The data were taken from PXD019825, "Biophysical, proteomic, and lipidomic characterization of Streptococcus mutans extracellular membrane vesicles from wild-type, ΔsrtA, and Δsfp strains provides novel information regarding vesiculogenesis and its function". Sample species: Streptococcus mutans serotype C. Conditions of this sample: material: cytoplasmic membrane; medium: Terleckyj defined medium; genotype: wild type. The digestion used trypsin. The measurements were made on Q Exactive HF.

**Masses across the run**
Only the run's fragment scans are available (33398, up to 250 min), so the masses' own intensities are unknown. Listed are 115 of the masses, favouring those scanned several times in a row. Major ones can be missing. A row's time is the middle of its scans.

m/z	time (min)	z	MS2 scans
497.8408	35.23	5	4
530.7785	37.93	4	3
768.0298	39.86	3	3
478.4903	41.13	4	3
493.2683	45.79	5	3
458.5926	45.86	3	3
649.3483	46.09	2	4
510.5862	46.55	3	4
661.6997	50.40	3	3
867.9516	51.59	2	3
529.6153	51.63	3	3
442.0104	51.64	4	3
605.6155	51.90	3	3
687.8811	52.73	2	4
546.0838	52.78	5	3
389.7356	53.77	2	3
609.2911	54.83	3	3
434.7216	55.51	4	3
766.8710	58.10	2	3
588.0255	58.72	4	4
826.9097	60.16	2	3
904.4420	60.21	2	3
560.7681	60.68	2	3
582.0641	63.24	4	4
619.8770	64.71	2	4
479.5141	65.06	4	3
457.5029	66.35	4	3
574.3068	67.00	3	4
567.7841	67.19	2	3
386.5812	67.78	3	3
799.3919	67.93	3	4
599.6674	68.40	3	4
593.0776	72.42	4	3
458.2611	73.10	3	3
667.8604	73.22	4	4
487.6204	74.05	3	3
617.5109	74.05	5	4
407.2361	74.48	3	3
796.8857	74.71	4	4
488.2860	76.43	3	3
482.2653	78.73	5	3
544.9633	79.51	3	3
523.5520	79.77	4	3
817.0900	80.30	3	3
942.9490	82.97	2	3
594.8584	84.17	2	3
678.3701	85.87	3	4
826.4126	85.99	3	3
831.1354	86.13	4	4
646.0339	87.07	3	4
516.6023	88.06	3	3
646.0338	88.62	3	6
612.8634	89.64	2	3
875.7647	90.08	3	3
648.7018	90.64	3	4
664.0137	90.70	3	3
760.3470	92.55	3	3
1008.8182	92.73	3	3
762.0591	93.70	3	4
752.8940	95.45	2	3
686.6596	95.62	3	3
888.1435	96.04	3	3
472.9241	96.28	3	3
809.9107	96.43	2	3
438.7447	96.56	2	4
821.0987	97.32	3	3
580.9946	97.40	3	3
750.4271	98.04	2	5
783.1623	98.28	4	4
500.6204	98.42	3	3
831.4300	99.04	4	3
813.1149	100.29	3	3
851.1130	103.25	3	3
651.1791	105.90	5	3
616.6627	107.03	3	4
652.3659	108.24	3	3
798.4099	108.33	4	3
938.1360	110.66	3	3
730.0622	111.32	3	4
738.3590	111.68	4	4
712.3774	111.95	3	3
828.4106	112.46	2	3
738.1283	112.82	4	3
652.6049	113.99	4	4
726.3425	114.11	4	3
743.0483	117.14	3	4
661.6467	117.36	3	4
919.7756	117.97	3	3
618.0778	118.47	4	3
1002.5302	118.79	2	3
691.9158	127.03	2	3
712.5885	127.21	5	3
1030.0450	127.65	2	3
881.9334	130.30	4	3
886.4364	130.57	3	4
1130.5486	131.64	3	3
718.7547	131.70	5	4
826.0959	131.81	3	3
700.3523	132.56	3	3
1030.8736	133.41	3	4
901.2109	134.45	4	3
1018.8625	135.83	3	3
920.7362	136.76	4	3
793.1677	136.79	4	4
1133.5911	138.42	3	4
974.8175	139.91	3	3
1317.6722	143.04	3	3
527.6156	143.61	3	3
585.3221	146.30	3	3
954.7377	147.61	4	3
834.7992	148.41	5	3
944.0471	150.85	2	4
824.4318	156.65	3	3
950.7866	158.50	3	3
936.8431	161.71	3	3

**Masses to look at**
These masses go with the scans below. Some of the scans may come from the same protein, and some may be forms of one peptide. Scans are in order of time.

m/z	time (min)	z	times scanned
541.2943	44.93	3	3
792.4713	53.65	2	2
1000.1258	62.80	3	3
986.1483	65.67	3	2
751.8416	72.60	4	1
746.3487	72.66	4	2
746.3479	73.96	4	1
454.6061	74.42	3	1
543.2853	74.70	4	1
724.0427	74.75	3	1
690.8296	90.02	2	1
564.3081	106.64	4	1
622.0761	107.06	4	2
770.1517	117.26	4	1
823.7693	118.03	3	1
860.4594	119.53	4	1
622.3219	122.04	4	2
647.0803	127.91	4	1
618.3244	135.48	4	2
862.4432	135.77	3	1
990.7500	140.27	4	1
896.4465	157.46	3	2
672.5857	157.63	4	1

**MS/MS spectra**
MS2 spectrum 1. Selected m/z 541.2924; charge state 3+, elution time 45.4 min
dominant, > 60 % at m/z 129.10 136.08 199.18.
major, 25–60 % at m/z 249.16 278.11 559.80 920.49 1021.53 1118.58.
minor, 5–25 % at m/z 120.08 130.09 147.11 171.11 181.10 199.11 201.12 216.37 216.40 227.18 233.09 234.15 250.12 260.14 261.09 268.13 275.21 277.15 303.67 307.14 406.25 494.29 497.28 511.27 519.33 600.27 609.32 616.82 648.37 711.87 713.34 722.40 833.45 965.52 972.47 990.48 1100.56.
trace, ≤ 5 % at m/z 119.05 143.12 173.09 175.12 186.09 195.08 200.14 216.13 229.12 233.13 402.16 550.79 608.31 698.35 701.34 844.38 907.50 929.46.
Annotated peaks: y1-H2O+ at 129.10 | y1-NH3+ at 130.09 | imm(Y) at 136.08 | y1+ at 147.11 | int PT-CO at 171.11 | int PT-H2O at 181.10 | int GQ at 186.09 | int PT at 199.11 | a2+ at 199.18 | b2+ at 227.18 | int IY-CO at 249.16 | int YN-CO at 250.12 | int MK at 260.14 | y2+ at 275.21 | int IY at 277.15 | int YN at 278.11 | int SGQE at 402.16 | y3+ at 406.25 | y9++ at 511.27 | y4+ at 519.33 | y10-H2O++ at 550.79 | y10++ at 559.80 | int PTSGQE at 600.27 | y11-NH3++ at 608.31 | y11++ at 616.82 | y5+ at 648.37 | y12++ at 698.35 | y7+ at 833.45 | y8+ at 920.49 | y9+ at 1021.53 | y10-H2O+ at 1100.56 | y10+ at 1118.58
Candidates, best first:
1. LIYNPTSGQEIMKK [firm, 99%]

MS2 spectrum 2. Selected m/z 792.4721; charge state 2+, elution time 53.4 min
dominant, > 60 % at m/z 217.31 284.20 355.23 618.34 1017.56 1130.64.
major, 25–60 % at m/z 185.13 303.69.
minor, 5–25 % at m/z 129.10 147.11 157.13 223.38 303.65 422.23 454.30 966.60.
Annotated peaks: y1-H2O+ at 129.10 | y1+ at 147.11 | a2+ at 157.13 | b2+ at 185.13 | b3+ at 284.20 | b4+ at 355.23 | y4+ at 422.23 | b5+ at 454.30 | y6+ at 618.34 | b10+ at 966.60 | y10+ at 1017.56 | y11+ at 1130.64
Candidates, best first:
1. AIVAVLGKDVPVSSTK [firm, 99%]

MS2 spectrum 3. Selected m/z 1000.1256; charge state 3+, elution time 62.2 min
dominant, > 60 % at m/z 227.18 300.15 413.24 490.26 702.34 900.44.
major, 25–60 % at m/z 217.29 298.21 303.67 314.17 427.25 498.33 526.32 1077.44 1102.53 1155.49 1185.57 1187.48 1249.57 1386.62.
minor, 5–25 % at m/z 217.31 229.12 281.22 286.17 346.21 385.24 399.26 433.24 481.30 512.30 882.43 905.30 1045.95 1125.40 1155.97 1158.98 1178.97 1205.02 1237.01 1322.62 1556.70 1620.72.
Annotated peaks: b2+ at 227.18 | int EV at 229.12 | b3+ at 298.21 | int AEV at 300.15 | int LAE at 314.17 | y4+ at 346.21 | int LAEV at 413.24 | b4+ at 427.25 | y5+ at 433.24 | y6+ at 490.26 | b5+ at 526.32 | y8+ at 702.34 | y10-H2O+ at 882.43 | y10+ at 900.44 | y21++ at 1077.44 | y12+ at 1102.53 | y22++ at 1158.98 | y23-NH3++ at 1178.97 | y13-CH4SO+ at 1185.57 | y23++ at 1187.48 | y24-CH4SO++ at 1205.02 | y24++ at 1237.01 | y13+ at 1249.57 | y14-CH4SO+ at 1322.62 | y14+ at 1386.62 | y16+ at 1620.72
Candidates, best first:
1. ILAEVVGYGSNC[Carbamidomethyl]DAYHM[Oxidation]TTPTPDGSGAAK [firm, 99%]

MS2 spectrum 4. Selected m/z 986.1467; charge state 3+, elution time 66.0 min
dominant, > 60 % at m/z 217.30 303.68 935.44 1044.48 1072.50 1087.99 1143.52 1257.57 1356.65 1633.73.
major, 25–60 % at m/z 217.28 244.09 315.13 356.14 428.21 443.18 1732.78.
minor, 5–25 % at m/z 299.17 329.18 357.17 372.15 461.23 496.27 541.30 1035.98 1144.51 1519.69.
Annotated peaks: int NE at 244.09 | int AIN at 299.17 | int NEA at 315.13 | int PEE at 356.14 | int INE at 357.17 | int NEAG at 372.15 | int AINE at 428.21 | y4+ at 461.23 | b5+ at 541.30 | y9+ at 935.44 | y19-NH3++ at 1035.98 | y19++ at 1044.48 | y10+ at 1072.50 | y20++ at 1087.99 | y11+ at 1143.52 | y12+ at 1257.57 | y13+ at 1356.65 | y14+ at 1519.69 | y15+ at 1633.73
Candidates, best first:
1. LAINEAGISPEEVNYVNAHGTSTQANEK [good, 90%]

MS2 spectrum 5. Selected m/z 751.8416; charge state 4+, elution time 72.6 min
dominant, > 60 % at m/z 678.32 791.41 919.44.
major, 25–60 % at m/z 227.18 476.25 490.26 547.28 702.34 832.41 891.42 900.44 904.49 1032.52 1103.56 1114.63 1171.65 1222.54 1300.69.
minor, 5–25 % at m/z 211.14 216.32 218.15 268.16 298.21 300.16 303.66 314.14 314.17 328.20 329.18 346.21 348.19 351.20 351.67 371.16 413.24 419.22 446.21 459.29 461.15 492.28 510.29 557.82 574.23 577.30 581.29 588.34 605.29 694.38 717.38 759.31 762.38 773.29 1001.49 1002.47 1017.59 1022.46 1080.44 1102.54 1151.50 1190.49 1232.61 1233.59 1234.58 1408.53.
Relative to scan 3, this peptide measures about 5.98 Da heavier. Shared peaks include scan 3's b2+, b3+, y4+, y6+, y8+, y10+ and y12+. Moved by the same mass, divided by the ion's charge: scan 3's y21++ to 1080.44, y23++ to 1190.49.
Annotated peaks: y2+ at 218.15 | b2+ at 227.18 | b3+ at 298.21 | int AEV at 300.16 | int TPD at 314.14 | int LAE at 314.17 | y4-H2O+ at 328.20 | y4-NH3+ at 329.18 | y4+ at 346.21 | y8++ at 351.67 | int TPDG at 371.16 | int LAEV at 413.24 | y6+ at 490.26 | y7+ at 605.29 | y8+ at 702.34 | y10+ at 900.44 | y11+ at 1001.49 | y21++ at 1080.44 | y12+ at 1102.54 | y23++ at 1190.49
Candidates, best first:
1. ILAEVVGYGSNC[Carbamidomethyl]DAYHMTTPTPDGSGAAK and a sodium ion in place of a proton (+21.982 Da), position not fixed by the fragments [good, 90%]

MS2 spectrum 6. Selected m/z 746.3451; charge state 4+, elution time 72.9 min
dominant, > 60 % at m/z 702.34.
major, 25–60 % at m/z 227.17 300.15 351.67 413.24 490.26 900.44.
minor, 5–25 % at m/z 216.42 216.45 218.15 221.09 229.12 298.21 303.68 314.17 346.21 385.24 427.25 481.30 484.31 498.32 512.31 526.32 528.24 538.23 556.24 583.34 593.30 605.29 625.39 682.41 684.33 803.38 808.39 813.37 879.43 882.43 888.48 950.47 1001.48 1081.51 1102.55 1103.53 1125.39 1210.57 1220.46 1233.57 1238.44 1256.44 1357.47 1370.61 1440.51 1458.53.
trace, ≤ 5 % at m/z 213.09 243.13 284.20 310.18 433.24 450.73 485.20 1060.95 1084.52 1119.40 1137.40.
Against scan 3, this peptide measures about 16.00 Da lighter. Recurring here: scan 3's b3+, b4+, b5+, y4+, y5+, y6+, y8+ and y10+. Moved by the same mass: scan 3's y13+ to 1233.57.
Annotated peaks: int PD at 213.09 | y2+ at 218.15 | int GY at 221.09 | b2+ at 227.17 | int EV at 229.12 | b3+ at 298.21 | int AEV at 300.15 | int LAE at 314.17 | y4+ at 346.21 | y8++ at 351.67 | int LAEV at 413.24 | b4+ at 427.25 | y5+ at 433.24 | y10++ at 450.73 | int PDGSGA at 485.20 | y6+ at 490.26 | a5+ at 498.32 | b5+ at 526.32 | y7+ at 605.29 | b6+ at 625.39 | b7+ at 682.41 | y8-H2O+ at 684.33 | y8+ at 702.34 | y9+ at 803.38 | y10-H2O+ at 882.43 | y10+ at 900.44 | y11+ at 1001.48 | y12-H2O+ at 1084.52 | y13+ at 1233.57
Candidates, best first:
1. ILAEVVGYGSNC[Carbamidomethyl]DAYHMTTPTPDGSGAAK [firm, 99%]

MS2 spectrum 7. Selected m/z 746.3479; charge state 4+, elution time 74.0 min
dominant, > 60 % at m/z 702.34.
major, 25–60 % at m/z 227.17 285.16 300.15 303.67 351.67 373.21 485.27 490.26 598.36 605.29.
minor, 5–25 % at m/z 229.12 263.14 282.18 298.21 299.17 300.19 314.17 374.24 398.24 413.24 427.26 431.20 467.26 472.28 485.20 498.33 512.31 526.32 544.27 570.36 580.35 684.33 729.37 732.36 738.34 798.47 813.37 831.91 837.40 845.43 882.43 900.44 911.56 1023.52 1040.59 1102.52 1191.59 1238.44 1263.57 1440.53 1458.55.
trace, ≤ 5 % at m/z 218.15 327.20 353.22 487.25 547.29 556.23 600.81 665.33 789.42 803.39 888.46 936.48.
The same precursor as scan 6. Shared peaks include scan 6's b5+, y2+, y6+, y7+, y8+, y8++, y9+ and y10+.
Annotated peaks: y2+ at 218.15 | b2+ at 227.17 | b3+ at 298.21 | int AEV at 300.15 | int LAE at 314.17 | y8++ at 351.67 | int LAEV at 413.24 | b4+ at 427.26 | int MTTP at 431.20 | int PDGSGA at 485.20 | y6+ at 490.26 | a5+ at 498.33 | b5+ at 526.32 | y7+ at 605.29 | y8-H2O+ at 684.33 | y8+ at 702.34 | y9+ at 803.39 | y10-H2O+ at 882.43 | y10+ at 900.44 | y12+ at 1102.52
Candidates, best first:
1. ILAEVVGYGSNC[Carbamidomethyl]DAYHMTTPTPDGSGAAK [good, 90%]

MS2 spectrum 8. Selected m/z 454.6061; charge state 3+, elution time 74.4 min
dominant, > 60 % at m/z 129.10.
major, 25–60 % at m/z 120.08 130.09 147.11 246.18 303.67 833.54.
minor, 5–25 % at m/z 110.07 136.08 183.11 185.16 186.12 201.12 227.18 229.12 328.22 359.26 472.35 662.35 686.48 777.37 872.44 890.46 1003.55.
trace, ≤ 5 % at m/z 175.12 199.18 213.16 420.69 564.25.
Annotated peaks: imm(F) at 120.08 | y1-H2O+ at 129.10 | y1-NH3+ at 130.09 | y1+ at 147.11 | int LV-CO at 185.16 | int GK at 186.12 | int LI-CO at 199.18 | a2+ at 201.12 | int LV at 213.16 | int LI at 227.18 | b2+ at 229.12 | y2+ at 246.18 | int TLI at 328.22 | y3+ at 359.26 | y4+ at 472.35 | y6+ at 686.48 | b7+ at 777.37 | y7+ at 833.54 | b8-H2O+ at 872.44 | b8+ at 890.46 | b9+ at 1003.55
Candidates, best first:
1. LDDGKFTLILVK [firm, 99%]

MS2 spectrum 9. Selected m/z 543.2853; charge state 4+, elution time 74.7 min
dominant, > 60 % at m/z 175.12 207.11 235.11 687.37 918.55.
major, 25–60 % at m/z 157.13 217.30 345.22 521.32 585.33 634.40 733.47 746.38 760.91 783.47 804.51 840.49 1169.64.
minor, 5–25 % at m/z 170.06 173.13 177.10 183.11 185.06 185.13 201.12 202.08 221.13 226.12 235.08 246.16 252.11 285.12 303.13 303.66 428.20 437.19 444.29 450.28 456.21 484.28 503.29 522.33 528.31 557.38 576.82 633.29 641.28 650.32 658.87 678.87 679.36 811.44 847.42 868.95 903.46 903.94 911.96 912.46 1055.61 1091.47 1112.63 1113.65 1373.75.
Annotated peaks: int AI-CO at 157.13 | int IS-CO at 173.13 | y1+ at 175.12 | int IS-H2O at 183.11 | int AI at 185.13 | int IS at 201.12 | int SN at 202.08 | a2+ at 207.11 | b2+ at 235.11 | int HN at 252.11 | int SNT-H2O at 285.12 | int SNT at 303.13 | y3+ at 450.28 | y4+ at 521.32 | y9++ at 528.31 | y11-NH3++ at 576.82 | y11++ at 585.33 | b6-NH3+ at 633.29 | y5+ at 634.40 | b6+ at 650.32 | y12++ at 658.87 | y13-NH3++ at 678.87 | y13++ at 687.37 | y6+ at 733.47 | y14++ at 760.91 | y7+ at 804.51 | y15++ at 811.44 | y17-NH3++ at 903.46 | y17++ at 911.96 | y8+ at 918.55 | y9+ at 1055.61 | y10+ at 1112.63 | y11+ at 1169.64 | y13+ at 1373.75
Candidates, best first:
1. YAISNTFGFGGHNAVLAFKR [firm, 99%]

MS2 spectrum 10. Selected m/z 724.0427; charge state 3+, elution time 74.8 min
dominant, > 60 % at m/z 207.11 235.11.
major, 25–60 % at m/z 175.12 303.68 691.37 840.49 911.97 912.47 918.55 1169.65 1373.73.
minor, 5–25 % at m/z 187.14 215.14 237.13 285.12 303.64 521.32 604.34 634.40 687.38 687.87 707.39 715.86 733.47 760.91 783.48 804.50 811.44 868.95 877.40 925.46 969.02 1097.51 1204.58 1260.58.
The same neutral mass as scan 9, in a different charge state and at about the same time. Shared peaks include scan 9's y7+, y8+, y11+, y13+, y13++, y14++, y15++ and y17++.
Annotated peaks: y1+ at 175.12 | a2+ at 207.11 | b2+ at 235.11 | y4+ at 521.32 | y5+ at 634.40 | y13++ at 687.38 | y6+ at 733.47 | y14++ at 760.91 | y7+ at 804.50 | y15++ at 811.44 | y17++ at 911.97 | y17++ iso1 at 912.47 | y8+ at 918.55 | b18-H2O++ at 925.46 | b11-H2O+ at 1097.51 | y11+ at 1169.65 | y13+ at 1373.73
Candidates, best first:
1. YAISNTFGFGGHNAVLAFKR [firm, 99%]

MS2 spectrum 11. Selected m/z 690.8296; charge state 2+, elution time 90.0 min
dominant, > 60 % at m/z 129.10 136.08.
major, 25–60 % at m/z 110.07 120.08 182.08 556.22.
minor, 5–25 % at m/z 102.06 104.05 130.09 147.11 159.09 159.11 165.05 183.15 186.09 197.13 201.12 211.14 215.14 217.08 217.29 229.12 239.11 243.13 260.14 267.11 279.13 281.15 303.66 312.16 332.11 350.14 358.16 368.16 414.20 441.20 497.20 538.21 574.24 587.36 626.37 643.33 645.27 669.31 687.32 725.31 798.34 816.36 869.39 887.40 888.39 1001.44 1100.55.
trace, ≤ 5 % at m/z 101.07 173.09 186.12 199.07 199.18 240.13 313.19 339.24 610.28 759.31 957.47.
Annotated peaks: a1+ at 102.06 | imm(Y) at 136.08 | y1+ at 182.08 | a2+ at 215.14 | b2+ at 243.13 | y2+ at 281.15 | b3-H2O+ at 312.16 | int NVV at 313.19 | int SED at 332.11 | int EDI at 358.16 | int EANV at 414.20 | b4-H2O+ at 441.20 | b5-H2O+ at 556.22 | b5+ at 574.24 | b6-H2O+ at 669.31 | b6+ at 687.32 | b7-H2O+ at 798.34 | b7+ at 816.36 | b8-H2O+ at 869.39 | b8+ at 887.40 | b9+ at 1001.44
Candidates, best first:
1. ELSEDIEANVVY [firm, 99%]

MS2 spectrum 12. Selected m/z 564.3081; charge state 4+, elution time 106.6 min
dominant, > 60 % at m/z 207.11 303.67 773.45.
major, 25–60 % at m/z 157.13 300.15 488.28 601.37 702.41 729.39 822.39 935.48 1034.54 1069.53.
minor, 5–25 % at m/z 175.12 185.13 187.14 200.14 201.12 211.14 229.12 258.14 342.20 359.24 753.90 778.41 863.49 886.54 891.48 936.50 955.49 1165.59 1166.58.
Annotated peaks: int AI-CO at 157.13 | y1+ at 175.12 | int AI at 185.13 | int VE-CO at 201.12 | a2+ at 207.11 | int VE at 229.12 | int VEA at 300.15 | y3+ at 359.24 | y4+ at 488.28 | y5+ at 601.37 | y6+ at 702.41 | y7+ at 773.45 | y8+ at 886.54 | b10+ at 955.49 | b12+ at 1069.53
Candidates, best first:
1. SFTGHLLGAAGGVEAIATIEAIR [good, 90%]

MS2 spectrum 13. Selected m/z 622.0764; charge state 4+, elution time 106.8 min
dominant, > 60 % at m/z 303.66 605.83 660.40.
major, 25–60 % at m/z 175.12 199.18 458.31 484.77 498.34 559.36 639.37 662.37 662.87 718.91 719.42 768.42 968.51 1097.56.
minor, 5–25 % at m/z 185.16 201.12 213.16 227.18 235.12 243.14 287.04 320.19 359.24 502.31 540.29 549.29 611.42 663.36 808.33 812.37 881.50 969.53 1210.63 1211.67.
Annotated peaks: y1+ at 175.12 | int LI-CO at 199.18 | int SL at 201.12 | int LI at 227.18 | int LE at 243.14 | y5++ at 320.19 | y8++ at 484.77 | y4+ at 502.31 | y9-H2O++ at 540.29 | y9++ at 549.29 | y10++ at 605.83 | y5+ at 639.37 | y11++ at 662.37 | y11++ iso1 at 662.87 | y12++ at 718.91 | y6+ at 768.42 | b8+ at 808.33 | y7+ at 881.50 | y8+ at 968.51 | y9+ at 1097.56
Candidates, best first:
1. NGFVM[Oxidation]GEGAAVLILESLEHAQKR [firm, 99%]
Probable second peptide in the scan: SKPHVNIGTIGHVDHGKTTLTAAITTVLAR (5+), giving y3+ at 359.24 | y4+ at 458.31 | y5+ at 559.36 | y6+ at 660.40

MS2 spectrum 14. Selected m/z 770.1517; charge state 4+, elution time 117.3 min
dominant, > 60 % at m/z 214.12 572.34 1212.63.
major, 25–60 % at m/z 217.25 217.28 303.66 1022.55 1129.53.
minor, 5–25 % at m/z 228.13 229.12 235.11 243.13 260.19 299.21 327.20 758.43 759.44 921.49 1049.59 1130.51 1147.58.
Annotated peaks: int AAA at 214.12 | b2+ at 235.11 | y2+ at 260.19 | y6-H2O++ at 327.20 | y5+ at 572.34 | y7+ at 758.43 | y8+ at 921.49 | y9+ at 1022.55 | b9+ at 1129.53
Candidates, best first:
1. AYNDKYFINIAAAGSLTELTYSVPSQLK [good, 90%]

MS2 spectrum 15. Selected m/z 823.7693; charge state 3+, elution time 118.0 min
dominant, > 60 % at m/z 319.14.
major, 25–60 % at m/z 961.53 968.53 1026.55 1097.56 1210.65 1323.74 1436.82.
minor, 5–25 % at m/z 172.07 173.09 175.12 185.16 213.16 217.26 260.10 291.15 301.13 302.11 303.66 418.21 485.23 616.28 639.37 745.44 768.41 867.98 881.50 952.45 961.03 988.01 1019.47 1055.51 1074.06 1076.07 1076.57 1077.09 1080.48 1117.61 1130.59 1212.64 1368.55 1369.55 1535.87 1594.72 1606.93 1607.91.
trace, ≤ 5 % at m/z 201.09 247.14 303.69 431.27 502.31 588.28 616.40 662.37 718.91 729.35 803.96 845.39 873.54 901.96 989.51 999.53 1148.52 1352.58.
Relative to scan 13, the neutral mass is about 15.99 Da lighter. Recurring here: scan 13's y4+, y5+, y6+, y7+, y8+, y9+, y11++ and y12++.
Annotated peaks: b2+ at 172.07 | y1+ at 175.12 | int VL-CO at 185.16 | int VL at 213.16 | int FV at 247.14 | a3+ at 291.15 | b3-H2O+ at 301.13 | b3-NH3+ at 302.11 | b3+ at 319.14 | b4+ at 418.21 | y3+ at 431.27 | y4+ at 502.31 | y5+ at 639.37 | y11++ at 662.37 | y12++ at 718.91 | y6+ at 768.41 | y14++ at 803.96 | y16++ at 867.98 | y7+ at 881.50 | y18++ at 961.03 | y18++ iso1 at 961.53 | y8+ at 968.53 | y19++ at 1026.55 | y20++ at 1076.07 | y20++ iso1 at 1076.57 | y9+ at 1097.56 | y10+ at 1210.65 | y11+ at 1323.74 | y12+ at 1436.82 | y13+ at 1535.87 | y14+ at 1606.93
Candidates, best first:
1. NGFVMGEGAAVLILESLEHAQKR [firm, 99%]

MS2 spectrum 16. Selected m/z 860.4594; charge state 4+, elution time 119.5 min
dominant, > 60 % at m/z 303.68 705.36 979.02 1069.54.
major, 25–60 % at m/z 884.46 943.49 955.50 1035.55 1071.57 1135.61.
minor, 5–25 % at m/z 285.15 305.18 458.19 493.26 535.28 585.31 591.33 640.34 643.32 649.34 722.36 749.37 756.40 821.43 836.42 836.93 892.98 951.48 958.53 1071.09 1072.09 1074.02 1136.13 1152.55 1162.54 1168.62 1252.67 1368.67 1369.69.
Annotated peaks: int AGGV at 285.15 | y3+ at 305.18 | b12++ at 535.28 | b14-H2O++ at 640.34 | b6+ at 643.32 | b14++ at 649.34 | y7+ at 705.36 | b7+ at 756.40 | y15++ at 836.42 | b9+ at 884.46 | y16++ at 892.98 | y17++ at 943.49 | y9+ at 951.48 | b10+ at 955.50 | y18++ at 979.02 | y19++ at 1035.55 | b12+ at 1069.54 | y20++ at 1071.09 | y21++ at 1135.61 | b13+ at 1168.62 | b15+ at 1368.67
Candidates, best first:
1. SFTGHLLGAAGGVEAIATIEAIRNHFVPMTAGTK with an M+1 precursor [good, 90%]

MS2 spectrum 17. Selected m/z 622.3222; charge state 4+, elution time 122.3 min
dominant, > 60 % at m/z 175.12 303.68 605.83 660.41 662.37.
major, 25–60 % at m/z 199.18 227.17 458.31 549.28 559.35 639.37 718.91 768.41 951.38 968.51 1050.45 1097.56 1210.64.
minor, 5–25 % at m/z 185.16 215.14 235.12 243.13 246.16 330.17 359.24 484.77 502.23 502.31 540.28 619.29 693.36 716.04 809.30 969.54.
Relative to scan 13, the neutral mass is about 0.98 Da heavier. The peaks in common include that scan's y6+, y8+, y8++, y9+, y9++, y10++, y11++ and y12++. Shifted by that mass: that scan's b8+ to 809.30.
Annotated peaks: y1+ at 175.12 | int LI-CO at 199.18 | int LE-CO at 215.14 | int LI at 227.17 | int LE at 243.13 | int LES at 330.17 | y8++ at 484.77 | b5-CH4SO+ at 502.23 | y4+ at 502.31 | y9-H2O++ at 540.28 | y9++ at 549.28 | y10++ at 605.83 | y5+ at 639.37 | y11++ at 662.37 | y12++ at 718.91 | y6+ at 768.41 | b8+ at 809.30 | b10+ at 951.38 | y8+ at 968.51 | b11+ at 1050.45 | y9+ at 1097.56 | y10+ at 1210.64
Candidates, best first:
1. N[Deamidated]GFVM[Oxidation]GEGAAVLILESLEHAQKR [good, 90%]

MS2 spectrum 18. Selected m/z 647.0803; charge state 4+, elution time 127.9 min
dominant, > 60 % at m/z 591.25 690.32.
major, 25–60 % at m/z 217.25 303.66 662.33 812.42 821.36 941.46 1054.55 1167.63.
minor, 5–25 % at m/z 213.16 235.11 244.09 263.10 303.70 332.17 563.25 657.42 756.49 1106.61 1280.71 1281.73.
Annotated peaks: int VL at 213.16 | int GEG at 244.09 | a5+ at 563.25 | b5+ at 591.25 | a6+ at 662.33 | b6+ at 690.32 | y7+ at 812.42 | b7+ at 821.36 | y8+ at 941.46 | y9+ at 1054.55 | y10+ at 1167.63 | y11+ at 1280.71
Candidates, best first:
1. DRN[Deamidated]GFVMGEGAAVLILESLEHAQK [good, 85%]

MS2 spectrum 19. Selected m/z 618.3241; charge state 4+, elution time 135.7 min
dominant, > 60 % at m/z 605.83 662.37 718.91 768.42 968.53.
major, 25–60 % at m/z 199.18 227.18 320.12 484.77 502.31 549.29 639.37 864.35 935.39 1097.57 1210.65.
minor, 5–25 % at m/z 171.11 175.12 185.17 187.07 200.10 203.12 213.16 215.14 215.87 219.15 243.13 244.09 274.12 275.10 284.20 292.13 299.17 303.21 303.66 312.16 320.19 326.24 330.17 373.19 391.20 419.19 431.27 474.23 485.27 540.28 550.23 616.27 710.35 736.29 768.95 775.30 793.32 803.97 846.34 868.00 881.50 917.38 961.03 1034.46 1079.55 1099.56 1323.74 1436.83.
Against scan 15, this peptide measures about 0.98 Da heavier. Shared peaks include that scan's y10+, y11+, y11++, y12+, y12++, y14++, y16++ and y18++. Moved by the same mass: that scan's b3+ to 320.12, b4+ to 419.19.
Annotated peaks: int AV at 171.11 | y1+ at 175.12 | int VL-CO at 185.17 | int GE at 187.07 | int LI-CO at 199.18 | int AQ at 200.10 | int VL at 213.16 | int LE-CO at 215.14 | int LI at 227.18 | int LE at 243.13 | int GEG at 244.09 | int AVL at 284.20 | a3+ at 292.13 | int GAAV at 299.17 | y2+ at 303.21 | int LES-H2O at 312.16 | b3+ at 320.12 | y5++ at 320.19 | int VLI at 326.24 | int LES at 330.17 | a4+ at 391.20 | b4+ at 419.19 | y3+ at 431.27 | y8++ at 484.77 | y4+ at 502.31 | y9-H2O++ at 540.28 | y9++ at 549.29 | b5+ at 550.23 | y10++ at 605.83 | y5+ at 639.37 | y11++ at 662.37 | y12++ at 718.91 | b7+ at 736.29 | b8-H2O+ at 775.30 | b8+ at 793.32 | y14++ at 803.97 | b9-H2O+ at 846.34 | b9+ at 864.35 | y16++ at 868.00 | y7+ at 881.50 | b10-H2O+ at 917.38 | b10+ at 935.39 | y18++ at 961.03 | y8+ at 968.53 | b11+ at 1034.46 | y9-H2O+ at 1079.55 | y9+ at 1097.57 | y10+ at 1210.65 | y11+ at 1323.74 | y12+ at 1436.83
Candidates, best first:
1. N[Deamidated]GFVMGEGAAVLILESLEHAQKR [firm, 98%]

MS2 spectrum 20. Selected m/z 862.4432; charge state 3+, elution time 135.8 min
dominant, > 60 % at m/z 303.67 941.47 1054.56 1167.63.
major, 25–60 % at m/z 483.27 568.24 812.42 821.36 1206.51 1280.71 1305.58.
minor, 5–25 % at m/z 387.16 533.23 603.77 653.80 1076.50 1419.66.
Same neutral mass as scan 18, in a different charge state, but 8 min later. Shared peaks include scan 18's b7+, y7+, y8+, y9+, y10+ and y11+.
Annotated peaks: b3+ at 387.16 | y4+ at 483.27 | b11++ at 568.24 | b12++ at 603.77 | y7+ at 812.42 | b7+ at 821.36 | y8+ at 941.47 | y9+ at 1054.56 | y10+ at 1167.63 | b12+ at 1206.51 | y11+ at 1280.71 | b13+ at 1305.58
Candidates, best first:
1. DRN[Deamidated]GFVMGEGAAVLILESLEHAQK [good, 85%]

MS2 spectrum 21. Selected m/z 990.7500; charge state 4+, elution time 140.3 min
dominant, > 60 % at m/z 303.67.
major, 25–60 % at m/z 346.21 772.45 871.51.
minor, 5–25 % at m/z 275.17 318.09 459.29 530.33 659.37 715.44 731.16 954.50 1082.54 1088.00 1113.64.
Annotated peaks: y2+ at 275.17 | int SDD at 318.09 | y3+ at 346.21 | y4+ at 459.29 | y5+ at 530.33 | y6+ at 659.37 | y7+ at 772.45 | y8+ at 871.51 | b19++ at 1088.00 | y10+ at 1113.64
Candidates, best first:
1. NLKNHIEFFANTDEISDDAITLDTEELVLEAIAQK [good, 90%]

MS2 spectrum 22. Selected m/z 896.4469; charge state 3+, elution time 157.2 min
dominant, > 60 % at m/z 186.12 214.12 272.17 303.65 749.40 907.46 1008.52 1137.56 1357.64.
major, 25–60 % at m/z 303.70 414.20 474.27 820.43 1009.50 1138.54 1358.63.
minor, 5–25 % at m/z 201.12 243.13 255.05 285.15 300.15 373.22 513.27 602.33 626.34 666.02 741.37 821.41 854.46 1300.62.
Annotated peaks: a2+ at 186.12 | b2+ at 214.12 | int LE at 243.13 | y2+ at 272.17 | b3+ at 285.15 | int VAE at 300.15 | y3+ at 373.22 | b4+ at 414.20 | y4+ at 474.27 | b5+ at 513.27 | y5+ at 602.33 | b6+ at 626.34 | b7+ at 741.37 | y6+ at 749.40 | y7+ at 820.43 | b8+ at 854.46 | y8+ at 907.46 | y9+ at 1008.52 | y10+ at 1137.56 | y11+ at 1300.62 | y12+ at 1357.64
Candidates, best first:
1. NVAEVLDILESFGYETSAFQTTPR [firm, 99%]

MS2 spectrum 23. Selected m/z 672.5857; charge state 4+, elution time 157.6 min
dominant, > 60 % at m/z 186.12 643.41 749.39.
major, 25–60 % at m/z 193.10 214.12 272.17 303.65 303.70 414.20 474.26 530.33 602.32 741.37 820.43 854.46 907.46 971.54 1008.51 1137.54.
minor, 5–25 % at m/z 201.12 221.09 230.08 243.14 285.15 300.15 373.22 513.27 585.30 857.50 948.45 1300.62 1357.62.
The same neutral mass as scan 22, in a different charge state and at about the same time. The peaks in common include scan 22's y5+, y6+, y7+, y8+, y9+, y10+, y11+ and y12+.
Annotated peaks: a2+ at 186.12 | int GY-CO at 193.10 | b2+ at 214.12 | int GY at 221.09 | y2+ at 272.17 | b3+ at 285.15 | int VAE at 300.15 | y3+ at 373.22 | b4+ at 414.20 | y4+ at 474.26 | b5+ at 513.27 | y5-NH3+ at 585.30 | y5+ at 602.32 | b7+ at 741.37 | y6+ at 749.39 | y7+ at 820.43 | b8+ at 854.46 | y8+ at 907.46 | y9+ at 1008.51 | y10+ at 1137.54 | y11+ at 1300.62 | y12+ at 1357.62
Candidates, best first:
1. NVAEVLDILESFGYETSAFQTTPR [firm, 99%]
Probable second peptide in the scan: IMVQFVDDVNDVLELLR (3+), giving y4+ at 530.33 | y5+ at 643.41 | b8+ at 948.45 | y8+ at 971.54

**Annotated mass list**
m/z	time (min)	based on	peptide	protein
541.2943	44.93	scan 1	LIYNPTSGQEIMKK	Diacylglycerol kinase (A0AAX1K3L6)
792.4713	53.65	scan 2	AIVAVLGKDVPVSSTK	fabF
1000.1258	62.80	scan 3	ILAEVVGYGSNC[Carbamidomethyl]DAYHM[Oxidation]TTPTPDGSGAAK	fabF
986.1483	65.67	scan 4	LAINEAGISPEEVNYVNAHGTSTQANEK	fabF
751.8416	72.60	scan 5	ILAEVVGYGSNC[Carbamidomethyl]DAYHMTTPTPDGSGAAK with a sodium ion in place of a proton (+21.982 Da); the site is not settled	fabF
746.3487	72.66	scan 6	ILAEVVGYGSNC[Carbamidomethyl]DAYHMTTPTPDGSGAAK	fabF
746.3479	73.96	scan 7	ILAEVVGYGSNC[Carbamidomethyl]DAYHMTTPTPDGSGAAK	fabF
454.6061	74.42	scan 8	LDDGKFTLILVK	Diacylglycerol kinase (A0AAX1K3L6)
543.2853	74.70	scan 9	YAISNTFGFGGHNAVLAFKR	fabF
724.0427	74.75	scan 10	YAISNTFGFGGHNAVLAFKR	fabF
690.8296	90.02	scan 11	ELSEDIEANVVY	fabF
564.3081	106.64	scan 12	SFTGHLLGAAGGVEAIATIEAIR	fabF
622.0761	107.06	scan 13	NGFVM[Oxidation]GEGAAVLILESLEHAQKR	fabF
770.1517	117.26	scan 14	AYNDKYFINIAAAGSLTELTYSVPSQLK	Diacylglycerol kinase (A0AAX1K3L6)
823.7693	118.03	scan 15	NGFVMGEGAAVLILESLEHAQKR	fabF
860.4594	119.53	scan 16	SFTGHLLGAAGGVEAIATIEAIRNHFVPMTAGTK with an M+1 precursor	fabF
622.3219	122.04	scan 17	N[Deamidated]GFVM[Oxidation]GEGAAVLILESLEHAQKR	fabF
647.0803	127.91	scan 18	DRN[Deamidated]GFVMGEGAAVLILESLEHAQK	fabF
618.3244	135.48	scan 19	N[Deamidated]GFVMGEGAAVLILESLEHAQKR	fabF
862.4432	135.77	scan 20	DRN[Deamidated]GFVMGEGAAVLILESLEHAQK	fabF
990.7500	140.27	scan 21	NLKNHIEFFANTDEISDDAITLDTEELVLEAIAQK	Diacylglycerol kinase (A0AAX1K3L6)
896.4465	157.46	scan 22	NVAEVLDILESFGYETSAFQTTPR	Diacylglycerol kinase (A0AAX1K3L6)
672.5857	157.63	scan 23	NVAEVLDILESFGYETSAFQTTPR	Diacylglycerol kinase (A0AAX1K3L6)

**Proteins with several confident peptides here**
- Scans 1, 8, 14, 21, 22 and 23: 5 peptides of Diacylglycerol kinase (IGS65_001005, A0AAX1K3L6). These scans cover residues 10-47, 133-160, 220-231 and 295-329 of its 347 residues.
- Scans 2, 3, 4, 5, 6, 7, 9, 10, 11, 12, 13, 15, 16, 17, 18, 19 and 20: 9 peptides of 3-oxoacyl-[acyl-carrier-protein] synthase 2 (fabF, A0AAX1K2D4). These scans cover residues 225-249, 253-281, 285-312, 317-378 and 388-407 of its 410 residues.